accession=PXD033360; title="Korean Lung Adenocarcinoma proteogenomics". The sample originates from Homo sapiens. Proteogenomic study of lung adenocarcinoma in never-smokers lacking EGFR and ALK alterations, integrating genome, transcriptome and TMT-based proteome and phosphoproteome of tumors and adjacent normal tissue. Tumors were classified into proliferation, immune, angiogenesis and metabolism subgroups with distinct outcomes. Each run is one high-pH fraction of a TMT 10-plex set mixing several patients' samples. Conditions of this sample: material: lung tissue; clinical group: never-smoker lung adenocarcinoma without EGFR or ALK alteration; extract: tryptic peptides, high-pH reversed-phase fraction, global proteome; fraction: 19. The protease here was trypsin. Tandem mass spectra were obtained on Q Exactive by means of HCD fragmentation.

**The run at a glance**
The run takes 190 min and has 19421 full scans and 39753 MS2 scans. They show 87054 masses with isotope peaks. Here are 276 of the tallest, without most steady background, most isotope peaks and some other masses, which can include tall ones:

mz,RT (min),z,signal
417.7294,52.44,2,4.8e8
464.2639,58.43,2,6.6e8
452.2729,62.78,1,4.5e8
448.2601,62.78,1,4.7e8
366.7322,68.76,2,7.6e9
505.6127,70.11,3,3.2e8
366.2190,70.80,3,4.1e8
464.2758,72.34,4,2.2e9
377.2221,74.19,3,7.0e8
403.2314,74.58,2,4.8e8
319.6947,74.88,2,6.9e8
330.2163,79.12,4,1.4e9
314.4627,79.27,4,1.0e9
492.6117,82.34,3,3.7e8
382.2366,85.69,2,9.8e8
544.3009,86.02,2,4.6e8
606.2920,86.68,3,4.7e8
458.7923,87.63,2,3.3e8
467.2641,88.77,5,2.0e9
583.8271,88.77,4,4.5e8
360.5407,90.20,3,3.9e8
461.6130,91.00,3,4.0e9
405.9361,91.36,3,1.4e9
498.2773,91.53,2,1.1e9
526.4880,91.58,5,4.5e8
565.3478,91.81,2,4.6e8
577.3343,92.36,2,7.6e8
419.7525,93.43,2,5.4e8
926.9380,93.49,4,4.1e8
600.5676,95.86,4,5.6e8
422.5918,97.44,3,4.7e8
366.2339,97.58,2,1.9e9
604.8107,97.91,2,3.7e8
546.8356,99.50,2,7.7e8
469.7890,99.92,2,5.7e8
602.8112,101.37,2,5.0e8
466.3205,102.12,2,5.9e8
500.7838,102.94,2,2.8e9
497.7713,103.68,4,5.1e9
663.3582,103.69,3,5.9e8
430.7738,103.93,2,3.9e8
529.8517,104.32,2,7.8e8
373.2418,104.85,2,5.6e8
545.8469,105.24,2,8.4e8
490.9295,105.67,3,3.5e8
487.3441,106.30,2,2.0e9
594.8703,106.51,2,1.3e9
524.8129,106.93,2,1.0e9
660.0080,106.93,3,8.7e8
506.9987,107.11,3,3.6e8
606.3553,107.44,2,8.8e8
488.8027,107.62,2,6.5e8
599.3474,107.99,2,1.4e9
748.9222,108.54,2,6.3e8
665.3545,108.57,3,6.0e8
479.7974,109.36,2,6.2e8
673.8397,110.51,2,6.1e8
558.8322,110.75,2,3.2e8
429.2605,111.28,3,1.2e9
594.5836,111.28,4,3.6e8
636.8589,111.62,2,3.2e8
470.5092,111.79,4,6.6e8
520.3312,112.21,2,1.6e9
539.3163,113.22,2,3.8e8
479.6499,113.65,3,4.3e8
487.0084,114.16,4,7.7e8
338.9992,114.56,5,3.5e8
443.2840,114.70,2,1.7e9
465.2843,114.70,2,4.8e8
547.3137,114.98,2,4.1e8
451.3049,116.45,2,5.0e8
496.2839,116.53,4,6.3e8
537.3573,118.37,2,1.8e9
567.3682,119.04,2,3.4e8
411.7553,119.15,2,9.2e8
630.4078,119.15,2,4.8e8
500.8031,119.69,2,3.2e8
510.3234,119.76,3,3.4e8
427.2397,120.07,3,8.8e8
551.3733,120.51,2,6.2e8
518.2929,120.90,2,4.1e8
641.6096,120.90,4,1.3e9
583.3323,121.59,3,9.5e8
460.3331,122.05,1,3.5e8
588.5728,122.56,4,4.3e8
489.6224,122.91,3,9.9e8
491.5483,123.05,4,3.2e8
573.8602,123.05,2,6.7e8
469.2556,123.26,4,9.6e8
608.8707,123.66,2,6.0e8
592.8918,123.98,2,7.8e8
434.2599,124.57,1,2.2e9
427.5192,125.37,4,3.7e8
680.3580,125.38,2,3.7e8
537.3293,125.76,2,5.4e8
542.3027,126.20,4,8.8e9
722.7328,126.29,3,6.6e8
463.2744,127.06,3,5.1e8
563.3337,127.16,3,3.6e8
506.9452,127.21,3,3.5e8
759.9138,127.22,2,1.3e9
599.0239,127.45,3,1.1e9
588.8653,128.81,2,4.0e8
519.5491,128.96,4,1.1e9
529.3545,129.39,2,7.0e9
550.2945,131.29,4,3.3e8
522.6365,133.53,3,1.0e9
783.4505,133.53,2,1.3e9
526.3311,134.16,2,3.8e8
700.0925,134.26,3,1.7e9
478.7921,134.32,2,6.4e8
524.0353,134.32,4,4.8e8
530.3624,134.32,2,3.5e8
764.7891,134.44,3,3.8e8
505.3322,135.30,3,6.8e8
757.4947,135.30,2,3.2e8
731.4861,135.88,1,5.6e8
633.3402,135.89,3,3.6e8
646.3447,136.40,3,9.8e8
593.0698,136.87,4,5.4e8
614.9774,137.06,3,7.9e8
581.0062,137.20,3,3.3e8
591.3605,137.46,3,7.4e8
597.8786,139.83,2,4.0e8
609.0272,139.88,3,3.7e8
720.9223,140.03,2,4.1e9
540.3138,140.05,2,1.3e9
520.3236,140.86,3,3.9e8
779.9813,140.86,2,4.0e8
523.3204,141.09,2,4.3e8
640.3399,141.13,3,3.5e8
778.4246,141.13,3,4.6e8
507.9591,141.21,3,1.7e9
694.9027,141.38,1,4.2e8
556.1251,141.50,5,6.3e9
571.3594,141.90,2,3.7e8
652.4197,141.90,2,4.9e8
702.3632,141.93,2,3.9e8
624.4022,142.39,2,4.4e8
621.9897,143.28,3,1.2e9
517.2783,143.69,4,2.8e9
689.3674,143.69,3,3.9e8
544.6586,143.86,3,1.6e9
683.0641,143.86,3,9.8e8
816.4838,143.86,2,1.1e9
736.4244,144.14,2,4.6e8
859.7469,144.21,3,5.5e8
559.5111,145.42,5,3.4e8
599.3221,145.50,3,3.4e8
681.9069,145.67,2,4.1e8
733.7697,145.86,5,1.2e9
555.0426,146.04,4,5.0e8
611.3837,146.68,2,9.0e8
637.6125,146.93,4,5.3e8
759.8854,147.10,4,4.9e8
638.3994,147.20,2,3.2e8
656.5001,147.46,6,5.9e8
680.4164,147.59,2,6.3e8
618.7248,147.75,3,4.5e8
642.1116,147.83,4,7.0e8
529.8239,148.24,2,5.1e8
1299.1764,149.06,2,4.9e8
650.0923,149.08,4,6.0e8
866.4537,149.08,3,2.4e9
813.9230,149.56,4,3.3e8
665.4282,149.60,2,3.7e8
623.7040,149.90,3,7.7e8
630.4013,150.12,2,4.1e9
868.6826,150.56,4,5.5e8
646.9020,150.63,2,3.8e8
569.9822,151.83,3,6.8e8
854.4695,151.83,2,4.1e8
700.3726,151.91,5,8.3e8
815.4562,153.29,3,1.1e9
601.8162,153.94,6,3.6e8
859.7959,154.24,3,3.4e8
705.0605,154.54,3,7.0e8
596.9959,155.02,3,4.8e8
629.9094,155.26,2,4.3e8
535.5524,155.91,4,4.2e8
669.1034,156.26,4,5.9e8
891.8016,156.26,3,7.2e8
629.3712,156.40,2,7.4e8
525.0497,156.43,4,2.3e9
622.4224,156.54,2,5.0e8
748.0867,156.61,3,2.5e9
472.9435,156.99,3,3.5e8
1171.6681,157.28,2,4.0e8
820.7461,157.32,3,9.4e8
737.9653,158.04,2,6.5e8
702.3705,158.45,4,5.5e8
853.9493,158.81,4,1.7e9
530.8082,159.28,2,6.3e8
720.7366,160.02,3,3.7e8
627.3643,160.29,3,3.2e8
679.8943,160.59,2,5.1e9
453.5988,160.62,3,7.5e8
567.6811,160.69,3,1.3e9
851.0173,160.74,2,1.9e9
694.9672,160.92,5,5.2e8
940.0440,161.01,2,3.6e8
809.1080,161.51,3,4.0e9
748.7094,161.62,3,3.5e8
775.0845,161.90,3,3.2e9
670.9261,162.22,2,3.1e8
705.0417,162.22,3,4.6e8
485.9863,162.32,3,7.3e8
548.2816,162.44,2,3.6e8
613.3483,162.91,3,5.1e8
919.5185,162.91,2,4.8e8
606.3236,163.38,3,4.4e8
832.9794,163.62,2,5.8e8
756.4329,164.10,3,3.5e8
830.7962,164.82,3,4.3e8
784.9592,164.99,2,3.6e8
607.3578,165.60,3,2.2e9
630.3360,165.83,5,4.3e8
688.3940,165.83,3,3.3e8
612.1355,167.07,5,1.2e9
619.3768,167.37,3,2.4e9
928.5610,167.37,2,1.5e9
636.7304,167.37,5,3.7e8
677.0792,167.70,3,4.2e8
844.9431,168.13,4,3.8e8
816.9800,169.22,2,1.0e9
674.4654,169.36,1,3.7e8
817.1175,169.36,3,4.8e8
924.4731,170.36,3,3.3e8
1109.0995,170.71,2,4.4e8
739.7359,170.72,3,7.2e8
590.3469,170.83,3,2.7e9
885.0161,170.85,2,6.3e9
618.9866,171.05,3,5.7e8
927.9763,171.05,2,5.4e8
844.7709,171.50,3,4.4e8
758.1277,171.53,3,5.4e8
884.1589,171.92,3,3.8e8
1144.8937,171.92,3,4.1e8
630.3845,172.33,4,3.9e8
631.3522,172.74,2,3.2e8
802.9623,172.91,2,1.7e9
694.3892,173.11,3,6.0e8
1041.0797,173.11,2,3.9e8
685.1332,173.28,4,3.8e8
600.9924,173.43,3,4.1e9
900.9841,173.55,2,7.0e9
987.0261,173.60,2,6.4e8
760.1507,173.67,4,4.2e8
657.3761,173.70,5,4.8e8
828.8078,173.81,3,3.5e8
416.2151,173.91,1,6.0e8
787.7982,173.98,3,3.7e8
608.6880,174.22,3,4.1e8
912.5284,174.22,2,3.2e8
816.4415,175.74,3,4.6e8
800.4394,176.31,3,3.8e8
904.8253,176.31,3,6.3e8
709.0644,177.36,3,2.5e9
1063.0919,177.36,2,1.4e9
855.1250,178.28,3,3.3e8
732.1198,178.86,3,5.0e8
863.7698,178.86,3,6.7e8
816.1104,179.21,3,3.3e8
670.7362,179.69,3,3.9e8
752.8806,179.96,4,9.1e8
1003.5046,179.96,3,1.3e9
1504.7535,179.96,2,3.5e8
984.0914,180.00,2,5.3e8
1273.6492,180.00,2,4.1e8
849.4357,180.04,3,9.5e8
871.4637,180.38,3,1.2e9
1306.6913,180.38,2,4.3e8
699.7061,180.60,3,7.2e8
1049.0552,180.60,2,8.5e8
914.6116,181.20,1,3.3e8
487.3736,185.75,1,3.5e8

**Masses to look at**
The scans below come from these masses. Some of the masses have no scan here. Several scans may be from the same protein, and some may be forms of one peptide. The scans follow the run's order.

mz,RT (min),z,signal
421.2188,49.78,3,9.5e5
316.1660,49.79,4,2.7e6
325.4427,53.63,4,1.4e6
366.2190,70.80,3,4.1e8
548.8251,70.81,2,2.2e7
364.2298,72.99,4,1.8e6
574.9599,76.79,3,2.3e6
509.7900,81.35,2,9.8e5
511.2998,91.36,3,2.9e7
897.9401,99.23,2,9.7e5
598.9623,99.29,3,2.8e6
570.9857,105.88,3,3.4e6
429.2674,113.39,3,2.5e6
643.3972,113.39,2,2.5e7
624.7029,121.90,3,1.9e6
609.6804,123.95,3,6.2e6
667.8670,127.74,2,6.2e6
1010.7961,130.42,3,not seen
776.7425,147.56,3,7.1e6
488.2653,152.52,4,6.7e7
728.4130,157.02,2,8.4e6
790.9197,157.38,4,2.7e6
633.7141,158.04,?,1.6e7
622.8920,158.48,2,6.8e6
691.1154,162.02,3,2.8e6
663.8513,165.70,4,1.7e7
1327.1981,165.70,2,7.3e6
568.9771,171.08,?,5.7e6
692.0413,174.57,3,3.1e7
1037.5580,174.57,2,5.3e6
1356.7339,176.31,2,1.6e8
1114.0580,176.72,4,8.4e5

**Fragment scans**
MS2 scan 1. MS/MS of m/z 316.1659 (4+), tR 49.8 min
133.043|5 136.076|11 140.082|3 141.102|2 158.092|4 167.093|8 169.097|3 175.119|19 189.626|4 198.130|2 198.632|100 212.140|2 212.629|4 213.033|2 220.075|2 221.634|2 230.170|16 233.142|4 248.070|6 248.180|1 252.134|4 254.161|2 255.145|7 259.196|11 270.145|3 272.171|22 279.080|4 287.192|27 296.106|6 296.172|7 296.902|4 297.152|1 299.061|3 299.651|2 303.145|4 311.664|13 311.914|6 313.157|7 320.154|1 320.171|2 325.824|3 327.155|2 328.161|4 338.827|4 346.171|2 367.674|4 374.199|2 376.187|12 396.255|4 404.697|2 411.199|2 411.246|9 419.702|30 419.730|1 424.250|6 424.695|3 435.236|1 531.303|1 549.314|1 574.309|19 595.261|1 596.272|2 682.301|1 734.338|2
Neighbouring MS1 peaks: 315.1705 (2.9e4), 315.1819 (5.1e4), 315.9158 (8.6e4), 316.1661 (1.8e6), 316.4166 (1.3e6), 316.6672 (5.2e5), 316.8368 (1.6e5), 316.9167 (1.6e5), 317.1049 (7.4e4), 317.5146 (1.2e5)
Plausible peptides:
- (tmt)-GHSC(cam)YRPR (confidence 0.99)
Ions assigned:
- y1, 175.119
- y2, 272.171
- y4++, 296.172
- y5++, 376.187
- y6++, 419.702
- y7+++, 325.824
- b1, 287.192
- b2, 424.250
- b2++, 212.629
- y1-NH3, 158.092
- y2-H2O, 254.161
- y2-NH3, 255.145
- y3-NH3, 411.246
- y4-NH3, 574.309
- y5-NH3, 734.338
- y5-NH3++, 367.674
- b4-H2O++, 327.155
- a1, 259.196
- a2, 396.255
- prec-H2O++++, 311.664
- int(SC(cam)-CO), 220.075
- int(SC(cam)), 248.070
- int(YR), 320.171
- imm. C(cam), 133.043
- imm. Y, 136.076
- cleaved tag, 230.170
- prec-H2O++++ isotope, 311.914

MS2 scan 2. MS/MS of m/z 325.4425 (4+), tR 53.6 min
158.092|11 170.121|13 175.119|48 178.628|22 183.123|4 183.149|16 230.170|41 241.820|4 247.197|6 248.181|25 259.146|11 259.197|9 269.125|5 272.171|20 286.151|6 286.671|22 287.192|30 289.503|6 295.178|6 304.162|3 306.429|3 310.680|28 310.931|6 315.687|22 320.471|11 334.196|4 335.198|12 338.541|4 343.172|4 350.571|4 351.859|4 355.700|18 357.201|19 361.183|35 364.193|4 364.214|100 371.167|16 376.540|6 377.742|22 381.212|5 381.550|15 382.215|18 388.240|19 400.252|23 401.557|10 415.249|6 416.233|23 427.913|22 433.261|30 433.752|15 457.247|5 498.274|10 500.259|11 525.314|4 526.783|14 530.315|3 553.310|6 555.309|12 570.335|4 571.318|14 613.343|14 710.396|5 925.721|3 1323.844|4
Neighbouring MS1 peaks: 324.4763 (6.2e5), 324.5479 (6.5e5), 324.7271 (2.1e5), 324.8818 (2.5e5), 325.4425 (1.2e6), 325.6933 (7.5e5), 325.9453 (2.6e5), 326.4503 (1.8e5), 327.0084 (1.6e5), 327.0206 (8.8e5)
Plausible peptides:
- (tmt)-GERPLRGER (confidence 0.99)
Ions assigned:
- y1, 175.119
- y2, 304.162
- y3, 361.183
- y4++, 259.146
- y5++, 315.687
- y6++, 364.214
- y7+++, 295.178
- b1, 287.192
- b2, 416.233
- b3++, 286.671
- b4++, 335.198
- y1-NH3, 158.092
- y2-H2O, 286.151
- y3-H2O, 343.172
- y4-NH3, 500.259
- y5-NH3, 613.343
- y6-NH3, 710.396
- y6-NH3++, 355.700
- y7-H2O++, 433.261
- y7-NH3++, 433.752
- y8-NH3++, 498.274
- b3-NH3, 555.309
- a1, 259.197
- a2, 388.240
- int(PLRGE), 553.310
- cleaved tag, 230.170

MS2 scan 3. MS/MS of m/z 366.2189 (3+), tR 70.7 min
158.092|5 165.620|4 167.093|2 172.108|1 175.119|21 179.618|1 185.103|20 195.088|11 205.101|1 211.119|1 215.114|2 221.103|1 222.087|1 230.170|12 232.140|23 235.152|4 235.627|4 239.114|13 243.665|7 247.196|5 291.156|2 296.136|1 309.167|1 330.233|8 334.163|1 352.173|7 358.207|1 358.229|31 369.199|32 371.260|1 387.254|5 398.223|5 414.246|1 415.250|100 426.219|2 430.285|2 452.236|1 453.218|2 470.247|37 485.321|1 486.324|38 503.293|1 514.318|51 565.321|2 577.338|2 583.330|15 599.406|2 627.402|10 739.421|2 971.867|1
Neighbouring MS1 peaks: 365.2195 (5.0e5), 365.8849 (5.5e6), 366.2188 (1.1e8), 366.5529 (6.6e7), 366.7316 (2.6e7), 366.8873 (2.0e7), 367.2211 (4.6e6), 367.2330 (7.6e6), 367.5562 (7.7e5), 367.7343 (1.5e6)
Plausible peptides:
- (tmt)-QGVLTHGR (confidence 0.99)
Ions assigned:
- y1, 175.119
- y2, 232.140
- y3, 369.199
- y3++, 185.103
- y4, 470.247
- y4++, 235.627
- y5, 583.330
- y7, 739.421
- b1, 358.229
- b2, 415.250
- b3, 514.318
- b4, 627.402
- y1-NH3, 158.092
- y2-NH3, 215.114
- y3-NH3, 352.173
- y4-H2O, 452.236
- y4-NH3, 453.218
- y5-H2O, 565.321
- b2-NH3, 398.223
- a1, 330.233
- a2, 387.254
- a3, 486.324
- a4, 599.406
- int(HG-CO), 167.093
- int(HG), 195.088
- int(TH-CO), 211.119
- int(TH-H2O), 221.103
- int(TH), 239.114
- int(THG), 296.136
- cleaved tag, 230.170

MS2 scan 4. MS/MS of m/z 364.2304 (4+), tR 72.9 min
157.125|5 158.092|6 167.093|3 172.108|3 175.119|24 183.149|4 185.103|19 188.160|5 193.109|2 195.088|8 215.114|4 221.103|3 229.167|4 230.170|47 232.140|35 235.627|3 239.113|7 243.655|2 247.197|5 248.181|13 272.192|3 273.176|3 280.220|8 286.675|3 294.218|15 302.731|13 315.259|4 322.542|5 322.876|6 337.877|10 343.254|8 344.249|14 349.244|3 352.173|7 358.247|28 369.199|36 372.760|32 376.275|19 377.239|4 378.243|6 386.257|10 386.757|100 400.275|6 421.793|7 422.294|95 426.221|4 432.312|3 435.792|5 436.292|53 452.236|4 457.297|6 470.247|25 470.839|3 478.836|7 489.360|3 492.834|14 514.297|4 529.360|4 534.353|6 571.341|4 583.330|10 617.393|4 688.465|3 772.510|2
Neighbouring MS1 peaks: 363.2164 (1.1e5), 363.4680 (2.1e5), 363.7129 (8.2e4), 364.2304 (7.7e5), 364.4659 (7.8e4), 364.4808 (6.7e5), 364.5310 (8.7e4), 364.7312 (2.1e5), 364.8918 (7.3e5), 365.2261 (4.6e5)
Relative to scan 3, this peptide measures about 357.26 Da heavier. Shared peaks include that scan's y1, y2, y3, y3++, y4, y4++ and y5. Shifted by that mass: that scan's b2 to 772.510 (b3 here).
Plausible peptides:
- (tmt)-K(tmt)QGVLTHGR (confidence 0.99)
Ions assigned:
- y1, 175.119
- y2, 232.140
- y3, 369.199
- y3++, 185.103
- y4, 470.247
- y4++, 235.627
- y5, 583.330
- b1++, 294.218
- b2++, 358.247
- b3, 772.510
- b3++, 386.757
- b4++, 436.292
- b5++, 492.834
- y1-NH3, 158.092
- y2-NH3, 215.114
- y3-NH3, 352.173
- y4-H2O, 452.236
- b2-H2O++, 349.244
- b3-NH3++, 378.243
- b6-H2O++, 534.353
- int(HG-CO), 167.093
- int(HG), 195.088
- int(TH-H2O), 221.103
- int(TH), 239.113
- cleaved tag, 230.170

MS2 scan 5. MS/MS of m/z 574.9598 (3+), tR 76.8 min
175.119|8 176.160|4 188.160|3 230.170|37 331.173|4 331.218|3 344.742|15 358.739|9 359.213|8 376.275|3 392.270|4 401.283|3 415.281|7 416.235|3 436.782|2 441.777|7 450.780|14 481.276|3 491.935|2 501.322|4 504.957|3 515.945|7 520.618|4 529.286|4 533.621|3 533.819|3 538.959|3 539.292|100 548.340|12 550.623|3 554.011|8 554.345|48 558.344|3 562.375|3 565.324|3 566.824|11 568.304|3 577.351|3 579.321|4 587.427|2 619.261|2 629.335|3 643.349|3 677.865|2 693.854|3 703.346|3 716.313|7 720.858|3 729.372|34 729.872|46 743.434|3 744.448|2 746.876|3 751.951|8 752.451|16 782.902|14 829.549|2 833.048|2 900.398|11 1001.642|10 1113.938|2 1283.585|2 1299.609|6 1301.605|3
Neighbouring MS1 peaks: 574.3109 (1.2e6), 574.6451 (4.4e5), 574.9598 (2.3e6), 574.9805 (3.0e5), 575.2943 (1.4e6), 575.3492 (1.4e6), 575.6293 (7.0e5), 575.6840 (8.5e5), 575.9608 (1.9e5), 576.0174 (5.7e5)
Plausible peptides: no confident match

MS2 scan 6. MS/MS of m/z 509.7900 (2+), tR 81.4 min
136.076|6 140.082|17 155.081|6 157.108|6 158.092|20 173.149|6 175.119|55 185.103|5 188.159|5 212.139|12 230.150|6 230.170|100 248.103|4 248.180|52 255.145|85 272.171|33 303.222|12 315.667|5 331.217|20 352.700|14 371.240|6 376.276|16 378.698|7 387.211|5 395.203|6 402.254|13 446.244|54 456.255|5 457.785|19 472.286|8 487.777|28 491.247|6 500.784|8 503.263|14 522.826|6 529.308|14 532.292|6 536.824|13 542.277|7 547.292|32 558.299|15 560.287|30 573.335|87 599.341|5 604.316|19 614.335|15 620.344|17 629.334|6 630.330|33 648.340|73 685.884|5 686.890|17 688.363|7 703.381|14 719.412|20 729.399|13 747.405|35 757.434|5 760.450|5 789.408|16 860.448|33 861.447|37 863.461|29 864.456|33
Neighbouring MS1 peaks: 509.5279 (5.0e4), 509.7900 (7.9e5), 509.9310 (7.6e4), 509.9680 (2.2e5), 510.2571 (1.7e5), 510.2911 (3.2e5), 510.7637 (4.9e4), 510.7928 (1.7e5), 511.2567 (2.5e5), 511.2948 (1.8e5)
Plausible peptides:
- (tmt)-TDTTVPR (confidence 0.99)
Ions assigned:
- y1, 175.119
- y2, 272.171
- y3, 371.240
- y4, 472.286
- y5, 573.335
- y6, 688.363
- b1, 331.217
- b2, 446.244
- b3, 547.292
- b4, 648.340
- b5, 747.405
- y1-H2O, 157.108
- y1-NH3, 158.092
- y2-NH3, 255.145
- b4-H2O, 630.330
- b5-H2O, 729.399
- a1, 303.222
- a4, 620.344
- a5, 719.412
- prec-H2O++, 500.784
- cleaved tag, 230.170

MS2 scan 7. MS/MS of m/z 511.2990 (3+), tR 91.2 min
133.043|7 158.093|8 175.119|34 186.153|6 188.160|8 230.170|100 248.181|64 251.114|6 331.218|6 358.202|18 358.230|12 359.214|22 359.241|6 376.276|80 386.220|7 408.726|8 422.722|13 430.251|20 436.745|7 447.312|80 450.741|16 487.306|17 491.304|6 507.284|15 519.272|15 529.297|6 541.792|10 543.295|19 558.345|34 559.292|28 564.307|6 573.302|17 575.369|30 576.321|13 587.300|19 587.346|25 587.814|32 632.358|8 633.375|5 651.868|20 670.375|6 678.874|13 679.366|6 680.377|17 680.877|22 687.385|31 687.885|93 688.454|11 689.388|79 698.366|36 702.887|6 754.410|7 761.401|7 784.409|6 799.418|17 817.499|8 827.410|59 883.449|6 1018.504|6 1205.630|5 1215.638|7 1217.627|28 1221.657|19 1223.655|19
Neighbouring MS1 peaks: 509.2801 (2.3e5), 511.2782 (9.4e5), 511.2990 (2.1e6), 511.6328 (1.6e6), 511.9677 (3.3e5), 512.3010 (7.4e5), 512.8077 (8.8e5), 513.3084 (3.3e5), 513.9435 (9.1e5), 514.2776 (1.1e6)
Plausible peptides:
- (tmt)-EAERELQAK(tmt) (confidence 0.99)
Ions assigned:
- y1, 376.276
- y2, 447.312
- y3, 575.369
- y4, 688.454
- y5, 817.499
- y6++, 487.306
- y8++, 587.346
- b1, 359.214
- b2, 430.251
- b3, 559.292
- b4++, 358.202
- b5++, 422.722
- b7++, 543.295
- y3-NH3, 558.345
- b4-NH3, 698.366
- b5-NH3, 827.410
- a1, 331.218
- cleaved tag, 230.170
Apparently also in the isolation window: (tmt)-QRQEELC(cam)LAR (3+), giving y1 175.119, y3 359.241, y4 519.272, y5 632.358, y6 761.401, y8 1018.504

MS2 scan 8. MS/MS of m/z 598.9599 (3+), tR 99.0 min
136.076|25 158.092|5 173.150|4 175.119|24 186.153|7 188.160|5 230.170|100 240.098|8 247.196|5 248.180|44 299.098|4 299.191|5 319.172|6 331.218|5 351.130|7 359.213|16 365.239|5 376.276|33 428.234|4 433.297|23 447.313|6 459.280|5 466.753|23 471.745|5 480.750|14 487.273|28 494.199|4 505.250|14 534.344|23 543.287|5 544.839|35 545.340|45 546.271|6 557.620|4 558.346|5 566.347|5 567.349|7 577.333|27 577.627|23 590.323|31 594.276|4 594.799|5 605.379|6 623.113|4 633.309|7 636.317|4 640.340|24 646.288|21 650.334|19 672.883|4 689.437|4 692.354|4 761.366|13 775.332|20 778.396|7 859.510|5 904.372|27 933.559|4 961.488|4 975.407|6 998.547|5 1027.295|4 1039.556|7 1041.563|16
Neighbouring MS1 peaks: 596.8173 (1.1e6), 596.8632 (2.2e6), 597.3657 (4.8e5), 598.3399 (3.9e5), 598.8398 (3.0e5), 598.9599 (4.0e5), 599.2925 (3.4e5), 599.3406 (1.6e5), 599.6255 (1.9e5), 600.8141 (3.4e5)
Plausible peptides:
- (tmt)-EQYQQQQQWGSR (confidence 0.99)
Ions assigned:
- y1, 175.119
- y3, 319.172
- y4, 505.250
- y5, 633.309
- y6, 761.366
- b1, 359.213
- b2, 487.273
- b3, 650.334
- b4, 778.396
- y1-NH3, 158.092
- y10-NH3++, 646.288
- a1, 331.218
- a2, 459.280
- imm. Y, 136.076
- cleaved tag, 230.170

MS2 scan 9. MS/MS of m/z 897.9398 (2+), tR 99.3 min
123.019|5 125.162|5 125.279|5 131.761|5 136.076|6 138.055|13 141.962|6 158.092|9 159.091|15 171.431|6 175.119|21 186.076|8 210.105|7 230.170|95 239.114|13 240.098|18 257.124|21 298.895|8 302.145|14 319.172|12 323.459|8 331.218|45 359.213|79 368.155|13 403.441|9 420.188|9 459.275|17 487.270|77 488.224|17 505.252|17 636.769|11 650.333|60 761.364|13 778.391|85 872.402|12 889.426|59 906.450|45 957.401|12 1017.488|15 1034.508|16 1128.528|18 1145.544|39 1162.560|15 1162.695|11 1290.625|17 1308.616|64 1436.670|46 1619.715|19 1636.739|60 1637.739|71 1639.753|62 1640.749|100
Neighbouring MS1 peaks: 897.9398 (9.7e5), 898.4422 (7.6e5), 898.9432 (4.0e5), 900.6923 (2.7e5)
The same neutral mass as scan 8, at another charge and at about the same time. Shared peaks include that scan's b1, b2, b3, b4, y1, y3, y4 and y6.
Plausible peptides:
- (tmt)-EQYQQQQQWGSR (confidence 0.99)
Ions assigned:
- y1, 175.119
- y3, 319.172
- y4, 505.252
- y6, 761.364
- y7, 889.426
- y8, 1017.488
- y9, 1145.544
- y10, 1308.616
- y11, 1436.670
- b1, 359.213
- b2, 487.270
- b3, 650.333
- b4, 778.391
- b5, 906.450
- b6, 1034.508
- b7, 1162.560
- b8, 1290.625
- y1-NH3, 158.092
- y3-NH3, 302.145
- y4-NH3, 488.224
- y7-NH3, 872.402
- a1, 331.218
- a2, 459.275
- int(QQ), 257.124
- int(QYQ), 420.188
- imm. Y, 136.076
- imm. W, 159.091
- cleaved tag, 230.170

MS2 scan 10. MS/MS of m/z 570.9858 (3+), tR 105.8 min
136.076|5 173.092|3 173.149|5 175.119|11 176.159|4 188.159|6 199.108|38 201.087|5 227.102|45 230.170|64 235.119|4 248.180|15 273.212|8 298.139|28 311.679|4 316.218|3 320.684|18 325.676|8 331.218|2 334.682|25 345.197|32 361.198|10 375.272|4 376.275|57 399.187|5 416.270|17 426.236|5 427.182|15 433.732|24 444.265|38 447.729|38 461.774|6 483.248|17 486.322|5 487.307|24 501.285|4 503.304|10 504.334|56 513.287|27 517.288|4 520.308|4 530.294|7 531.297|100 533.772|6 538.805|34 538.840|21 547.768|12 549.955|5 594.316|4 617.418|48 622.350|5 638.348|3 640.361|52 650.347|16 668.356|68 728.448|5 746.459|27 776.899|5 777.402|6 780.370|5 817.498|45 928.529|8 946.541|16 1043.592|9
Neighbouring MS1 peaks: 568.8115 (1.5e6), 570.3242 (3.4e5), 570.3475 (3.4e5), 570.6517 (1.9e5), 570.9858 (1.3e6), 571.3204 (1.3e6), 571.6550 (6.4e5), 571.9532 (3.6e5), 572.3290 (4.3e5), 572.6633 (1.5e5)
Plausible peptides:
- (tmt)-DVSHPEAELQK(tmt) (confidence 0.99)
Ions assigned:
- y1, 376.275
- y2, 504.334
- y3, 617.418
- y4, 746.459
- y5, 817.498
- y6, 946.541
- y7, 1043.592
- b1, 345.197
- b2, 444.265
- b3, 531.297
- b4, 668.356
- b4++, 334.682
- b6++, 447.729
- b7++, 483.248
- b8++, 547.768
- y2-H2O, 486.322
- y2-NH3, 487.307
- y4-H2O, 728.448
- y6-H2O, 928.529
- b3-H2O, 513.287
- b4-H2O, 650.347
- b4-H2O++, 325.676
- a2, 416.270
- a3, 503.304
- a4, 640.361
- int(EA-CO), 173.092
- int(PE-CO), 199.108
- int(EA), 201.087
- int(PE), 227.102
- int(HP), 235.119
- int(PEA), 298.139
- int(PEAE), 427.182
- cleaved tag, 230.170

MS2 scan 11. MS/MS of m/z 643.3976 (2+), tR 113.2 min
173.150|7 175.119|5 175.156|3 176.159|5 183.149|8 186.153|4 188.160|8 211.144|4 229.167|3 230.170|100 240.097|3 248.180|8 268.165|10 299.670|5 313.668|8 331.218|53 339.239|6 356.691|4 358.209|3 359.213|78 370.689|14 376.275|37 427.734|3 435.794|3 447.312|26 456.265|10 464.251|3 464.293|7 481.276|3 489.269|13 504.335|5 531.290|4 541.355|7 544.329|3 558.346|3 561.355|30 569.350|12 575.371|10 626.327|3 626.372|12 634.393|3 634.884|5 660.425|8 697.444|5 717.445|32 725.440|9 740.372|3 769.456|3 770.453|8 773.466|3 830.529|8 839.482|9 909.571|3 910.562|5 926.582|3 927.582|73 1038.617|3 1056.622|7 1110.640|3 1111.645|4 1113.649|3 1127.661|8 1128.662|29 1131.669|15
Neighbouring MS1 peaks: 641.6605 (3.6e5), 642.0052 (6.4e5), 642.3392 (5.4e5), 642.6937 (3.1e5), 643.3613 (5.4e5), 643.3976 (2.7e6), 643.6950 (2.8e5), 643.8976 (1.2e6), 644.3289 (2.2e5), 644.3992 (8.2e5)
Plausible peptides:
- (tmt)-EPLGVNAK(tmt) (confidence 0.99)
Ions assigned:
- y1, 376.275
- y2, 447.312
- y3, 561.355
- y4, 660.425
- y5, 717.445
- y6, 830.529
- y7, 927.582
- y7++, 464.293
- b1, 359.213
- b2, 456.265
- b3, 569.350
- b4, 626.372
- b5, 725.440
- b6, 839.482
- y3-NH3, 544.329
- y7-NH3, 910.562
- a1, 331.218
- a3, 541.355
- a5, 697.444
- prec-H2O++, 634.393
- prec-NH3++, 634.884
- int(PL-CO), 183.149
- int(PL), 211.144
- int(PLG), 268.165
- int(PLGVN), 481.276
- cleaved tag, 230.170

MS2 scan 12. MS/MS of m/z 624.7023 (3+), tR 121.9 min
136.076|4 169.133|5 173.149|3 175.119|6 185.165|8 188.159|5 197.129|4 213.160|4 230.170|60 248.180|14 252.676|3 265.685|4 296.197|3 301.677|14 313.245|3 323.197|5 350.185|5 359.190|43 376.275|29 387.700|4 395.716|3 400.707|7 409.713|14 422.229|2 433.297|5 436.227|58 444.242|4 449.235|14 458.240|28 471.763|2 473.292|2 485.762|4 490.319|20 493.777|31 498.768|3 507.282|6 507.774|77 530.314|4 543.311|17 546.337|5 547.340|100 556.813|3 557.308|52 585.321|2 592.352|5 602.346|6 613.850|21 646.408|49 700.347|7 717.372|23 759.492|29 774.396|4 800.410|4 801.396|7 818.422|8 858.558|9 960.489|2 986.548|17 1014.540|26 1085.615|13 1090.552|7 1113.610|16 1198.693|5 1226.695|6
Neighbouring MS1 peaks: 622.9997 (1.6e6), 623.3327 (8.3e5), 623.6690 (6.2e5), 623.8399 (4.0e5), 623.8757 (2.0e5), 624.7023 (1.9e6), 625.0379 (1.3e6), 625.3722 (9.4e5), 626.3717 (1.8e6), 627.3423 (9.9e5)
Plausible peptides:
- (tmt)-RTDDTPVVLVGNK(tmt) (confidence 0.99)
Ions assigned:
- y1, 376.275
- y2, 490.319
- y3, 547.340
- y4, 646.408
- y5, 759.492
- y6, 858.558
- b3, 602.346
- b3++, 301.677
- b4, 717.372
- b4++, 359.190
- b5, 818.422
- b5++, 409.713
- b6++, 458.240
- b7, 1014.540
- b7++, 507.774
- b8, 1113.610
- b8++, 557.308
- b9, 1226.695
- b9++, 613.850
- y2-NH3, 473.292
- y3-NH3, 530.314
- b3-NH3, 585.321
- b4-NH3, 700.347
- b4-H2O++, 350.185
- b5-H2O, 800.410
- b5-NH3, 801.396
- b5-H2O++, 400.707
- b6-H2O++, 449.235
- b7-H2O++, 498.768
- a7, 986.548
- a8, 1085.615
- a9, 1198.693
- int(PV-CO), 169.133
- int(VL-CO), 185.165
- int(PV), 197.129
- int(VL), 213.160
- int(PVV), 296.197
- cleaved tag, 230.170

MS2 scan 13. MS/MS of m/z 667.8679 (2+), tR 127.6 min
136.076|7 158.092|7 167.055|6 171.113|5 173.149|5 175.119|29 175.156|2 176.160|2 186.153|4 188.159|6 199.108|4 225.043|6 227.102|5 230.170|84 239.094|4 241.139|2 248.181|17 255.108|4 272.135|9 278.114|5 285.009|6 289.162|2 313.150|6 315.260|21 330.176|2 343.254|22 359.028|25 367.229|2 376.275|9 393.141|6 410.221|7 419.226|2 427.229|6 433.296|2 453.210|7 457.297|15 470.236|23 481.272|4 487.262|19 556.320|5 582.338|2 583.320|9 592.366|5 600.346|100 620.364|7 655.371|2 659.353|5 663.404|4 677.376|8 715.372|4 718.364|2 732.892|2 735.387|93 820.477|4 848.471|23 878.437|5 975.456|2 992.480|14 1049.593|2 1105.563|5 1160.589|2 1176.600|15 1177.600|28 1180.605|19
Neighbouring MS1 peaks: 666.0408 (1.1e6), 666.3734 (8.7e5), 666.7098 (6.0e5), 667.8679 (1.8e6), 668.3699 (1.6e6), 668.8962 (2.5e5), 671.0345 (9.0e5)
Plausible peptides:
- (tmt)-INYDLPTNR (confidence 0.99)
Ions assigned:
- y1, 175.119
- y2, 289.162
- y4, 487.262
- y5, 600.346
- y6, 715.372
- y7, 878.437
- y8, 992.480
- b1, 343.254
- b2, 457.297
- b3, 620.364
- b4, 735.387
- b5, 848.471
- y1-NH3, 158.092
- y2-NH3, 272.135
- y4-NH3, 470.236
- y5-H2O, 582.338
- y5-NH3, 583.320
- y8-NH3, 975.456
- b4-NH3, 718.364
- a1, 315.260
- a3, 592.366
- a5, 820.477
- prec-NH3++, 659.353
- int(PT-CO), 171.113
- int(PT), 199.108
- int(NY), 278.114
- int(PTN), 313.150
- int(NYD), 393.141
- imm. Y, 136.076
- cleaved tag, 230.170

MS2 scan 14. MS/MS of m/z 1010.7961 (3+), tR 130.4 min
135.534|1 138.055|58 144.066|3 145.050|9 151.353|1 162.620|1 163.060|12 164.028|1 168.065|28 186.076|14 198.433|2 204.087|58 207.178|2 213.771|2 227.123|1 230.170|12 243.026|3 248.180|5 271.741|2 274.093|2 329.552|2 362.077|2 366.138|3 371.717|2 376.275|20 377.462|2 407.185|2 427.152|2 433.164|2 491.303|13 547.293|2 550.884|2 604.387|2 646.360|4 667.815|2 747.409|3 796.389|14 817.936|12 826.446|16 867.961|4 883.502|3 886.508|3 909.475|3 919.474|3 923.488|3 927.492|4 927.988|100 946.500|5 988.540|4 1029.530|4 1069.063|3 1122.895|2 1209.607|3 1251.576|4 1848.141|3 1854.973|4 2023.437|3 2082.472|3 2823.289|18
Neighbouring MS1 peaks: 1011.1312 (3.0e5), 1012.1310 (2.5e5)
Plausible peptides: none found

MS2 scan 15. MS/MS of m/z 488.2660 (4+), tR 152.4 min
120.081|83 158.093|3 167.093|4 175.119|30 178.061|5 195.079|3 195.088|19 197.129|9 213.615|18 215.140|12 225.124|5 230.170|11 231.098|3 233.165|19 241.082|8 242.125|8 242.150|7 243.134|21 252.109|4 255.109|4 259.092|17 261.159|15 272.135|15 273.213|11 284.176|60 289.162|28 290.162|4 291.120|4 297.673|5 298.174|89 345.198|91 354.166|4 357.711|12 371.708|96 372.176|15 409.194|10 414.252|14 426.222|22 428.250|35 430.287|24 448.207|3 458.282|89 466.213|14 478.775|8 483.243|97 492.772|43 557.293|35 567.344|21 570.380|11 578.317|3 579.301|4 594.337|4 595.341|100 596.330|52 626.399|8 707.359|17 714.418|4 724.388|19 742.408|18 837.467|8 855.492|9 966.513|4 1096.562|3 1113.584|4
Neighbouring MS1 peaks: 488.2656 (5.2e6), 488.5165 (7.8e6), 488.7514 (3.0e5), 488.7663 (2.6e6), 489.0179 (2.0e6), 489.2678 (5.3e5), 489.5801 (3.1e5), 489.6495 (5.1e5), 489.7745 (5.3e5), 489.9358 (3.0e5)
Plausible peptides:
- (tmt)-DLHFLEELQLGHNR (confidence 0.99)
Ions assigned:
- y1, 175.119
- y2, 289.162
- y3, 426.222
- y3++, 213.615
- y4, 483.243
- y4++, 242.125
- y5, 596.330
- y6, 724.388
- y7, 837.467
- y8, 966.513
- b1, 345.198
- b2, 458.282
- b3, 595.341
- b3++, 298.174
- b4, 742.408
- b4++, 371.708
- b5, 855.492
- b5++, 428.250
- b6++, 492.772
- b7, 1113.584
- b7++, 557.293
- y1-NH3, 158.093
- y2-NH3, 272.135
- y3-NH3, 409.194
- y4-NH3, 466.213
- y5-NH3, 579.301
- y6-NH3, 707.359
- a2, 430.287
- a3, 567.344
- a4, 714.418
- int(GH-CO), 167.093
- int(GH), 195.088
- int(LE-CO), 215.140
- int(LE-H2O), 225.124
- int(EE-CO), 231.098
- int(FL-CO), 233.165
- int(EE-H2O), 241.082
- int(LQ), 242.150
- int(LE), 243.134
- int(HN), 252.109
- int(EE), 259.092
- int(FL), 261.159
- int(LEE-H2O), 354.166
- int(LEE), 372.176
- imm. F, 120.081
- cleaved tag, 230.170

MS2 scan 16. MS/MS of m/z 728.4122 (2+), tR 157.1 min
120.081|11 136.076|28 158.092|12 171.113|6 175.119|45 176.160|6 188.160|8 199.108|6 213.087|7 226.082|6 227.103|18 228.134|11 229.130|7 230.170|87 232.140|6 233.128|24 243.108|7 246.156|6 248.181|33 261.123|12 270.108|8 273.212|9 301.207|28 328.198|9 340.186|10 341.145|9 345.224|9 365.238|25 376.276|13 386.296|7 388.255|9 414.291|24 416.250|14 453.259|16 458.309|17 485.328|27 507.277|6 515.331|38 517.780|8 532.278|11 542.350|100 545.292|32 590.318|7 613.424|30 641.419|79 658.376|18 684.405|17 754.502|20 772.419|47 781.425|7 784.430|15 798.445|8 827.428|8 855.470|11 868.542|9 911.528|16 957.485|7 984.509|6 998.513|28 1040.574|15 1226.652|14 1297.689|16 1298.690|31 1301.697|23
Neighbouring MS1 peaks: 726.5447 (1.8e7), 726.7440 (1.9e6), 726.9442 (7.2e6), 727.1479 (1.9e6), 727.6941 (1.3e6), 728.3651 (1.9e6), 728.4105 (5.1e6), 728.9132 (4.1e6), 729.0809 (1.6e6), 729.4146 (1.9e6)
Plausible peptides:
- (tmt)-WELNPEIVAR (confidence 0.99)
Ions assigned:
- y1, 175.119
- y2, 246.156
- y3, 345.224
- y4, 458.309
- y6, 684.405
- y7, 798.445
- y8, 911.528
- y9, 1040.574
- b1, 416.250
- b2, 545.292
- b3, 658.376
- b4, 772.419
- b6, 998.513
- y1-NH3, 158.092
- y2-NH3, 229.130
- y3-NH3, 328.198
- y7-NH3, 781.425
- a1, 388.255
- int(PEI), 340.186
- int(NPE), 341.145
- cleaved tag, 230.170

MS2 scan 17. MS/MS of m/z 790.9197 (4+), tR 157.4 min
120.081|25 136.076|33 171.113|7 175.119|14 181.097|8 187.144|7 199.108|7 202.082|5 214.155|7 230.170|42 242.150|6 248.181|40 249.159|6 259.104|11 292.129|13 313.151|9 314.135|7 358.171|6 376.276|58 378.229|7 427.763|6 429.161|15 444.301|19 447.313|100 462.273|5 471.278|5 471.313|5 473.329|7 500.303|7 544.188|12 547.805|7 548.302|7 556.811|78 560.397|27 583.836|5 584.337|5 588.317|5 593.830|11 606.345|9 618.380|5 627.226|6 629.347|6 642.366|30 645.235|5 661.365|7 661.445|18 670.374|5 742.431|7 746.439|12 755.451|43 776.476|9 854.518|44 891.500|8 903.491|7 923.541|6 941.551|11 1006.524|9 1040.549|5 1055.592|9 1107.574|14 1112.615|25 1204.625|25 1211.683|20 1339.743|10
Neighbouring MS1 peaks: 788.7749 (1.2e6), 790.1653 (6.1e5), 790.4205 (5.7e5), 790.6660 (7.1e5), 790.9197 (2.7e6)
Plausible peptides:
- (tmt)-LM(ox)SELVSNGVQIYQFPTDDDTIAK(tmt) with an M+2 precursor (confidence 0.65)
- (tmt)-LM(ox)SELVSN(deam)GVQIYQFPTDDDTIAK(tmt) with an M+1 precursor (confidence 0.20)
Ions assigned for the first candidate:
- y1, 376.276
- y2, 447.313
- y3, 560.397
- y4, 661.445
- y5, 776.476
- y6, 891.500
- y7, 1006.524
- y8, 1107.574
- y9, 1204.625
- b4-CH4SO, 642.366
- b5-CH4SO, 755.451
- b6-CH4SO, 854.518
- b7-CH4SO, 941.551
- b8-CH4SO, 1055.592
- b9-CH4SO, 1112.615
- b10-CH4SO, 1211.683
- b11-CH4SO, 1339.743
- int(SNG), 259.104
- int(PTD), 314.135
- int(VSNG), 358.171
- int(PTDD), 429.161
- int(PTDDD), 544.188
- int(PTDDDT), 645.235
- imm. F, 120.081
- imm. Y, 136.076
- cleaved tag, 230.170

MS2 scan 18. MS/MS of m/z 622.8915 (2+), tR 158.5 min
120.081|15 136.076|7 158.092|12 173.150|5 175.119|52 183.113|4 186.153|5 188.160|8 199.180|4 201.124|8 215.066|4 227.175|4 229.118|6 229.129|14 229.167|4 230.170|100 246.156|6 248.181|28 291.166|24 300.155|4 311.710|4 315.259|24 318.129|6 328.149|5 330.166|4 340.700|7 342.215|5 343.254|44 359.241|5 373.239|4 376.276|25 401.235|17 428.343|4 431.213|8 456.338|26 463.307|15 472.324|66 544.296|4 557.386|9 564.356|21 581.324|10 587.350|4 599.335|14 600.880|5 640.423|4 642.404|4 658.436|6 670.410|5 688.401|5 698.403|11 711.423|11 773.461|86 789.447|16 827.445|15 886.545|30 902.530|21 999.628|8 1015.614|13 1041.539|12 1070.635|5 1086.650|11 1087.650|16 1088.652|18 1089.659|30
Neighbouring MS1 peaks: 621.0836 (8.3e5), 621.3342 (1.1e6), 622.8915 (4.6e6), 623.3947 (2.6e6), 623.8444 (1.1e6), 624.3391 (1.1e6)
Plausible peptides:
- (tmt)-LITTDLLAR (confidence 0.99)
Ions assigned:
- y1, 175.119
- y2, 246.156
- y3, 359.241
- y4, 472.324
- y5, 587.350
- y6, 688.401
- y7, 789.447
- y8, 902.530
- b1, 343.254
- b2, 456.338
- b3, 557.386
- b4, 658.436
- b5, 773.461
- b6, 886.545
- b7, 999.628
- y1-NH3, 158.092
- y2-NH3, 229.129
- y3-NH3, 342.215
- b4-H2O, 640.423
- a1, 315.259
- a2, 428.343
- int(LL-CO), 199.180
- int(DL-CO), 201.124
- int(LL), 227.175
- int(DL), 229.118
- int(TTD), 318.129
- int(TDL), 330.166
- int(ITTD), 431.213
- cleaved tag, 230.170

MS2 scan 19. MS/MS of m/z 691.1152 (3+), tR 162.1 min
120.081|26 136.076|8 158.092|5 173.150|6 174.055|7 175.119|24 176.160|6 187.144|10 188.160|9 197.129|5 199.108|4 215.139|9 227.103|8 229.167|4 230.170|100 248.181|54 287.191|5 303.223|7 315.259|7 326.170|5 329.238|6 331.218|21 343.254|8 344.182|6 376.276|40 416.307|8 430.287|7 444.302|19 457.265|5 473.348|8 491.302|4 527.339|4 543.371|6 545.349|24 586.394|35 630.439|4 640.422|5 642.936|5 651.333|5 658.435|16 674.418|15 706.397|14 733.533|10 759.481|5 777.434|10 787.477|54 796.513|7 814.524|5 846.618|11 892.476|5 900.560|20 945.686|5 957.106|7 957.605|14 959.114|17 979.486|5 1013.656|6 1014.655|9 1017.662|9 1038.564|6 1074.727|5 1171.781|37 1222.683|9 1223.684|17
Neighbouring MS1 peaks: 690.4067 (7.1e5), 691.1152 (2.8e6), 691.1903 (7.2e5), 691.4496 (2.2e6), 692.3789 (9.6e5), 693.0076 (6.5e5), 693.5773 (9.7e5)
Plausible peptides:
- (tmt)-TITIEIPEVLK(tmt)K(tmt) (confidence 0.99)
Ions assigned:
- y1, 376.276
- y2, 733.533
- y3, 846.618
- y4, 945.686
- y4++, 473.348
- y5, 1074.727
- y6, 1171.781
- y6++, 586.394
- y7++, 642.936
- y10++, 814.524
- b1, 331.218
- b2, 444.302
- b3, 545.349
- b4, 658.435
- b5, 787.477
- b6, 900.560
- b3-H2O, 527.339
- b4-H2O, 640.422
- a1, 303.223
- a2, 416.307
- a4, 630.439
- a5, 759.481
- int(IT-CO), 187.144
- int(IT-H2O), 197.129
- int(PE-CO), 199.108
- int(IT), 215.139
- int(PE), 227.103
- int(PEV), 326.170
- int(TIE), 344.182
- int(ITIE), 457.265
- int(PEVLK(tmt)), 796.513
- cleaved tag, 230.170

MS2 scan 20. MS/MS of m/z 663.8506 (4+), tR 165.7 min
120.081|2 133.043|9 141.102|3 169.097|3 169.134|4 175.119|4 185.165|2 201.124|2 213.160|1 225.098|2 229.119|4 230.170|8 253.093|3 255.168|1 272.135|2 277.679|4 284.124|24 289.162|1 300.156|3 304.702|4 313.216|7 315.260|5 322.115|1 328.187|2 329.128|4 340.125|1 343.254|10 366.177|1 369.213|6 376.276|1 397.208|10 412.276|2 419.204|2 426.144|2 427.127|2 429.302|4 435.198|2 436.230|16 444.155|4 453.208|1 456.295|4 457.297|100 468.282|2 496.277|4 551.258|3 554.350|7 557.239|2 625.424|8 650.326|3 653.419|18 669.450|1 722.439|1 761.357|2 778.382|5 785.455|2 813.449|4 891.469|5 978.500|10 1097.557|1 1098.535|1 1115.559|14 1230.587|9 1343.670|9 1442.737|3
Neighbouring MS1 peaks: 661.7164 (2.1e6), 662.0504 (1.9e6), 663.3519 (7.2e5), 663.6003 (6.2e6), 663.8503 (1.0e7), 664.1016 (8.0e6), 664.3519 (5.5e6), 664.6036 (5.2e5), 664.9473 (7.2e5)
Plausible peptides:
- (tmt)-INPVC(cam)PADLVIDHSIQVDFNR with an M+1 precursor (confidence 0.99)
Ions assigned:
- y1, 175.119
- y2, 289.162
- y3, 436.230
- y4, 551.258
- y5, 650.326
- y6, 778.382
- y7, 891.469
- y8, 978.500
- y9, 1115.559
- y10, 1230.587
- y11, 1343.670
- y12, 1442.737
- b1, 343.254
- b2, 457.297
- b3, 554.350
- b4, 653.419
- b5, 813.449
- y2-NH3, 272.135
- y3-NH3, 419.204
- y6-NH3, 761.357
- y9-H2O, 1097.557
- y9-NH3, 1098.535
- a1, 315.260
- a2, 429.302
- a4, 625.424
- a5, 785.455
- int(PA-CO), 141.102
- int(PA), 169.097
- int(LV-CO), 185.165
- int(SI), 201.124
- int(LV), 213.160
- int(HS), 225.098
- int(DL), 229.119
- int(DH), 253.093
- int(PAD), 284.124
- int(ADL), 300.156
- int(DHS-H2O), 322.115
- int(DLV), 328.187
- int(C(cam)PA), 329.128
- int(DHS), 340.125
- int(IDH), 366.177
- int(PADL), 397.208
- int(C(cam)PAD), 444.155
- int(IDHS), 453.208
- int(PADLV), 496.277
- imm. F, 120.081
- imm. C(cam), 133.043
- cleaved tag, 230.170

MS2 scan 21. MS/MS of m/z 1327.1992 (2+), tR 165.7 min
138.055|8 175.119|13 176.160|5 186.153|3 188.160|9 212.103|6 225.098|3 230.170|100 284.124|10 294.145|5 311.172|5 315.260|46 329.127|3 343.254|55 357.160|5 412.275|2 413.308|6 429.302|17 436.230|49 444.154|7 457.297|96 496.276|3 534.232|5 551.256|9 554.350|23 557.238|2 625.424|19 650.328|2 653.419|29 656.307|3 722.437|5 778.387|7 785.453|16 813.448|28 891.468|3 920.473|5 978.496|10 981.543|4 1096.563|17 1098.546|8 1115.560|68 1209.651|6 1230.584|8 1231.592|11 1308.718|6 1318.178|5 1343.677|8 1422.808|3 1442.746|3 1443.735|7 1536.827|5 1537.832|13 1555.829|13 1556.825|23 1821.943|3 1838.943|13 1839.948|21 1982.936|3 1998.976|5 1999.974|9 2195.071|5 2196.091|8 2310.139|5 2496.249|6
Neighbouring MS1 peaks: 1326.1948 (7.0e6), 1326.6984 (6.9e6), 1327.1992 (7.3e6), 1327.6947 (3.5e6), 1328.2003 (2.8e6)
Plausible peptides:
- (tmt)-INPVC(cam)PADLVIDHSIQVDFNR with an M+2 precursor (confidence 0.99)
Ions assigned:
- y1, 175.119
- y3, 436.230
- y4, 551.256
- y5, 650.328
- y6, 778.387
- y7, 891.468
- y8, 978.496
- y9, 1115.560
- y10, 1230.584
- y11, 1343.677
- y12, 1442.746
- y13, 1555.829
- y16, 1838.943
- y17, 1998.976
- y19, 2195.071
- b1, 343.254
- b2, 457.297
- b3, 554.350
- b4, 653.419
- b5, 813.448
- b7, 981.543
- b8, 1096.563
- b9, 1209.651
- b10, 1308.718
- b12, 1536.827
- y4-NH3, 534.232
- y9-NH3, 1098.546
- a1, 315.260
- a2, 429.302
- a4, 625.424
- a5, 785.453
- int(NP), 212.103
- int(HS), 225.098
- int(PAD), 284.124
- int(NPV), 311.172
- int(C(cam)PA), 329.127
- int(PVC(cam)), 357.160
- int(C(cam)PAD), 444.154
- int(PADLV), 496.276
- cleaved tag, 230.170
- y10 isotope, 1231.592
- b12 isotope, 1537.832
- y13 isotope, 1556.825
- y16 isotope, 1839.948
- y17 isotope, 1999.974
- y19 isotope, 2196.091

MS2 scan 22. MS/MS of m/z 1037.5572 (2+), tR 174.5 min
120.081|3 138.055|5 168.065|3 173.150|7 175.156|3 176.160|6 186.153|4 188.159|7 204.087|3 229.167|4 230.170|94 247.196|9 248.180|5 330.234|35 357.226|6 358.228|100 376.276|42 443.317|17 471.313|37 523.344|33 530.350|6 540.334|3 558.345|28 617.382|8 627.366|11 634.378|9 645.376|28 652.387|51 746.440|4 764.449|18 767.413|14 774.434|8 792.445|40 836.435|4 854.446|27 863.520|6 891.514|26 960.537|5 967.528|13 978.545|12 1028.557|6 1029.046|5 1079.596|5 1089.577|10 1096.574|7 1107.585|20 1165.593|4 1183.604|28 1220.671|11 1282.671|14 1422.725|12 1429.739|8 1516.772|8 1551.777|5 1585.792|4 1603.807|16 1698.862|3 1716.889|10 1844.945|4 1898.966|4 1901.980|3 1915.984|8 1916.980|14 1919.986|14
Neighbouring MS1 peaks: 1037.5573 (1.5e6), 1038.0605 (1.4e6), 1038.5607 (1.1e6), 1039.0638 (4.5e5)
Plausible peptides:
- (tmt)-QISSFVSEISDEFK(tmt) (confidence 0.99)
Ions assigned:
- y1, 376.276
- y2, 523.344
- y3, 652.387
- y4, 767.413
- y5, 854.446
- y6, 967.528
- y7, 1096.574
- y8, 1183.604
- y9, 1282.671
- y10, 1429.739
- y11, 1516.772
- y12, 1603.807
- y13, 1716.889
- b1, 358.228
- b2, 471.313
- b3, 558.345
- b4, 645.376
- b5, 792.445
- b6, 891.514
- b7, 978.545
- b8, 1107.585
- b9, 1220.671
- b11, 1422.725
- b12, 1551.777
- y3-H2O, 634.378
- y5-H2O, 836.435
- y8-H2O, 1165.593
- y12-H2O, 1585.792
- b3-H2O, 540.334
- b4-H2O, 627.366
- b5-H2O, 774.434
- b7-H2O, 960.537
- b8-H2O, 1089.577
- a1, 330.234
- a2, 443.317
- a3, 530.350
- a4, 617.382
- a5, 764.449
- a6, 863.520
- a8, 1079.596
- prec-H2O++, 1028.557
- prec-NH3++, 1029.046
- imm. F, 120.081
- cleaved tag, 230.170

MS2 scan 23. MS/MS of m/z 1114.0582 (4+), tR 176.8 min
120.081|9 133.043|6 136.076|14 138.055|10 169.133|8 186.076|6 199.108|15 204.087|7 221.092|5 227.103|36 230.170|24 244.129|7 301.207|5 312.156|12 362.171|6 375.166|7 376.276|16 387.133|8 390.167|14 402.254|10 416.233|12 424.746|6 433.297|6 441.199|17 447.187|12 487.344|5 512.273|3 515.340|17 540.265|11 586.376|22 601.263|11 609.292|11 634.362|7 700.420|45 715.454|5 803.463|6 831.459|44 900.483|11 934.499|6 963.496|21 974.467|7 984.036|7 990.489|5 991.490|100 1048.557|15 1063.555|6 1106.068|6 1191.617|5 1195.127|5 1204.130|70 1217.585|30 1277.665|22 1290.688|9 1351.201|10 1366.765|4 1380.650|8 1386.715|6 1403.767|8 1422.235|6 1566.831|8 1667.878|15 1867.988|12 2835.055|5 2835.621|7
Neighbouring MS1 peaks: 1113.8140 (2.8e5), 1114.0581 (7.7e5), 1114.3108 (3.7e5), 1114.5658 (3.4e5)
Plausible peptides:
- (tmt)-ATIANMC(cam)PEYGATAAFFPVDEVSITYLVQTGRDEEK(tmt) with an M+1 precursor (confidence 0.99)
Ions assigned:
- y1, 376.276
- y3, 634.362
- y7, 1063.555
- y8, 1191.617
- y9, 1290.688
- y10, 1403.767
- y11, 1566.831
- y12, 1667.878
- y14, 1867.988
- y14++, 934.499
- y15++, 984.036
- y16++, 1048.557
- y17++, 1106.068
- y19++, 1204.130
- y20++, 1277.665
- y21++, 1351.201
- y22++, 1386.715
- y23++, 1422.235
- b1, 301.207
- b2, 402.254
- b3, 515.340
- b4, 586.376
- b5, 700.420
- b6, 831.459
- b7, 991.490
- b9, 1217.585
- b10, 1380.650
- y19-H2O++, 1195.127
- b7-NH3, 974.467
- a3, 487.344
- a6, 803.463
- a7, 963.496
- int(PE-CO), 199.108
- int(YG), 221.092
- int(PE), 227.103
- int(ATA), 244.129
- int(PVD), 312.156
- int(C(cam)PE), 387.133
- int(PEY), 390.167
- int(PVDE), 441.199
- int(PEYG), 447.187
- int(PVDEV), 540.265
- imm. F, 120.081
- imm. C(cam), 133.043
- imm. Y, 136.076
- cleaved tag, 230.170

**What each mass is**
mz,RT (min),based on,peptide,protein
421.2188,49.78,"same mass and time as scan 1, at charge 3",(tmt)-GHSC(cam)YRPR,RPS6
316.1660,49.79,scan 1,(tmt)-GHSC(cam)YRPR,RPS6
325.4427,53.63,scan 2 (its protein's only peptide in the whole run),(tmt)-GERPLRGER,PRR12 (rests on one peptide)
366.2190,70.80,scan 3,(tmt)-QGVLTHGR,RPS6
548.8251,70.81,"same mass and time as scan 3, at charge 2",(tmt)-QGVLTHGR,RPS6
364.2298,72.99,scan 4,(tmt)-K(tmt)QGVLTHGR,RPS6
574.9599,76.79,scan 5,no label,-
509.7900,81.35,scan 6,(tmt)-TDTTVPR,RPS6
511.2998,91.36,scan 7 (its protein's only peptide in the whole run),(tmt)-EAERELQAK(tmt),SEPTIN10 (rests on one peptide)
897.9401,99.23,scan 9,(tmt)-EQYQQQQQWGSR,HNRNPD
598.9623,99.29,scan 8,(tmt)-EQYQQQQQWGSR,HNRNPD
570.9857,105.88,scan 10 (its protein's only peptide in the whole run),(tmt)-DVSHPEAELQK(tmt),GTPBP6 (rests on one peptide)
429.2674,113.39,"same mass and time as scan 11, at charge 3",(tmt)-EPLGVNAK(tmt),ACO1
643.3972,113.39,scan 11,(tmt)-EPLGVNAK(tmt),ACO1
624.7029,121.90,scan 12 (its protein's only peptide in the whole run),(tmt)-RTDDTPVVLVGNK(tmt),RIT1 (rests on one peptide)
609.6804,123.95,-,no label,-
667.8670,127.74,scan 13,(tmt)-INYDLPTNR,EIF4A1 (or a close relative)
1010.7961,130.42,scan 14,no label,-
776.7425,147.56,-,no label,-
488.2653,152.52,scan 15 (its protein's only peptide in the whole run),(tmt)-DLHFLEELQLGHNR,IGFALS (rests on one peptide)
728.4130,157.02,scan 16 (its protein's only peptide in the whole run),(tmt)-WELNPEIVAR,MRPL9 (rests on one peptide)
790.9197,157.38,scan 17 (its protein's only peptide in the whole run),(tmt)-LM(ox)SELVSNGVQIYQFPTDDDTIAK(tmt) with an M+2 precursor (uncertain),SEPTIN10 (rests on one peptide)
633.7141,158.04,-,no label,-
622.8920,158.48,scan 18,(tmt)-LITTDLLAR,EIF4A1 (or a close relative)
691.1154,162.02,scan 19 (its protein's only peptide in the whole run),(tmt)-TITIEIPEVLK(tmt)K(tmt),MSL3 (rests on one peptide)
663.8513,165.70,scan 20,(tmt)-INPVC(cam)PADLVIDHSIQVDFNR with an M+1 precursor,ACO1
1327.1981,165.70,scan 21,(tmt)-INPVC(cam)PADLVIDHSIQVDFNR with an M+2 precursor,ACO1
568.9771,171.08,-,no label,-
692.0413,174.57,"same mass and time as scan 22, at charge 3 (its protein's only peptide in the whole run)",(tmt)-QISSFVSEISDEFK(tmt),COPG2 (rests on one peptide)
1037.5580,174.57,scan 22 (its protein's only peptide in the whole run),(tmt)-QISSFVSEISDEFK(tmt),COPG2 (rests on one peptide)
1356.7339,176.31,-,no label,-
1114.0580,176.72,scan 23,(tmt)-ATIANMC(cam)PEYGATAAFFPVDEVSITYLVQTGRDEEK(tmt) with an M+1 precursor,ACO1

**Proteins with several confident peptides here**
- Scans 1, 3, 4 and 6: 4 peptides of Small ribosomal subunit protein eS6 (RPS6, P62753). These scans cover residues 64-72, 80-87 and 125-131 of its 249 residues.
- Scans 7 and 17: 2 peptides of Septin-10 (SEPTIN10, Q9P0V9). These scans cover residues 225-248 and 383-391 of its 454 residues.
- Scans 11, 20, 21 and 23: 3 peptides of Cytoplasmic aconitate hydratase (ACO1, P21399). These scans cover residues 114-134, 294-329 and 573-580 of its 889 residues.
- Scans 13 and 18: 2 peptides of Eukaryotic initiation factor 4A-I (EIF4A1, P60842). These scans cover residues 326-334 and 345-353 of its 406 residues. Each could also come from a close relative.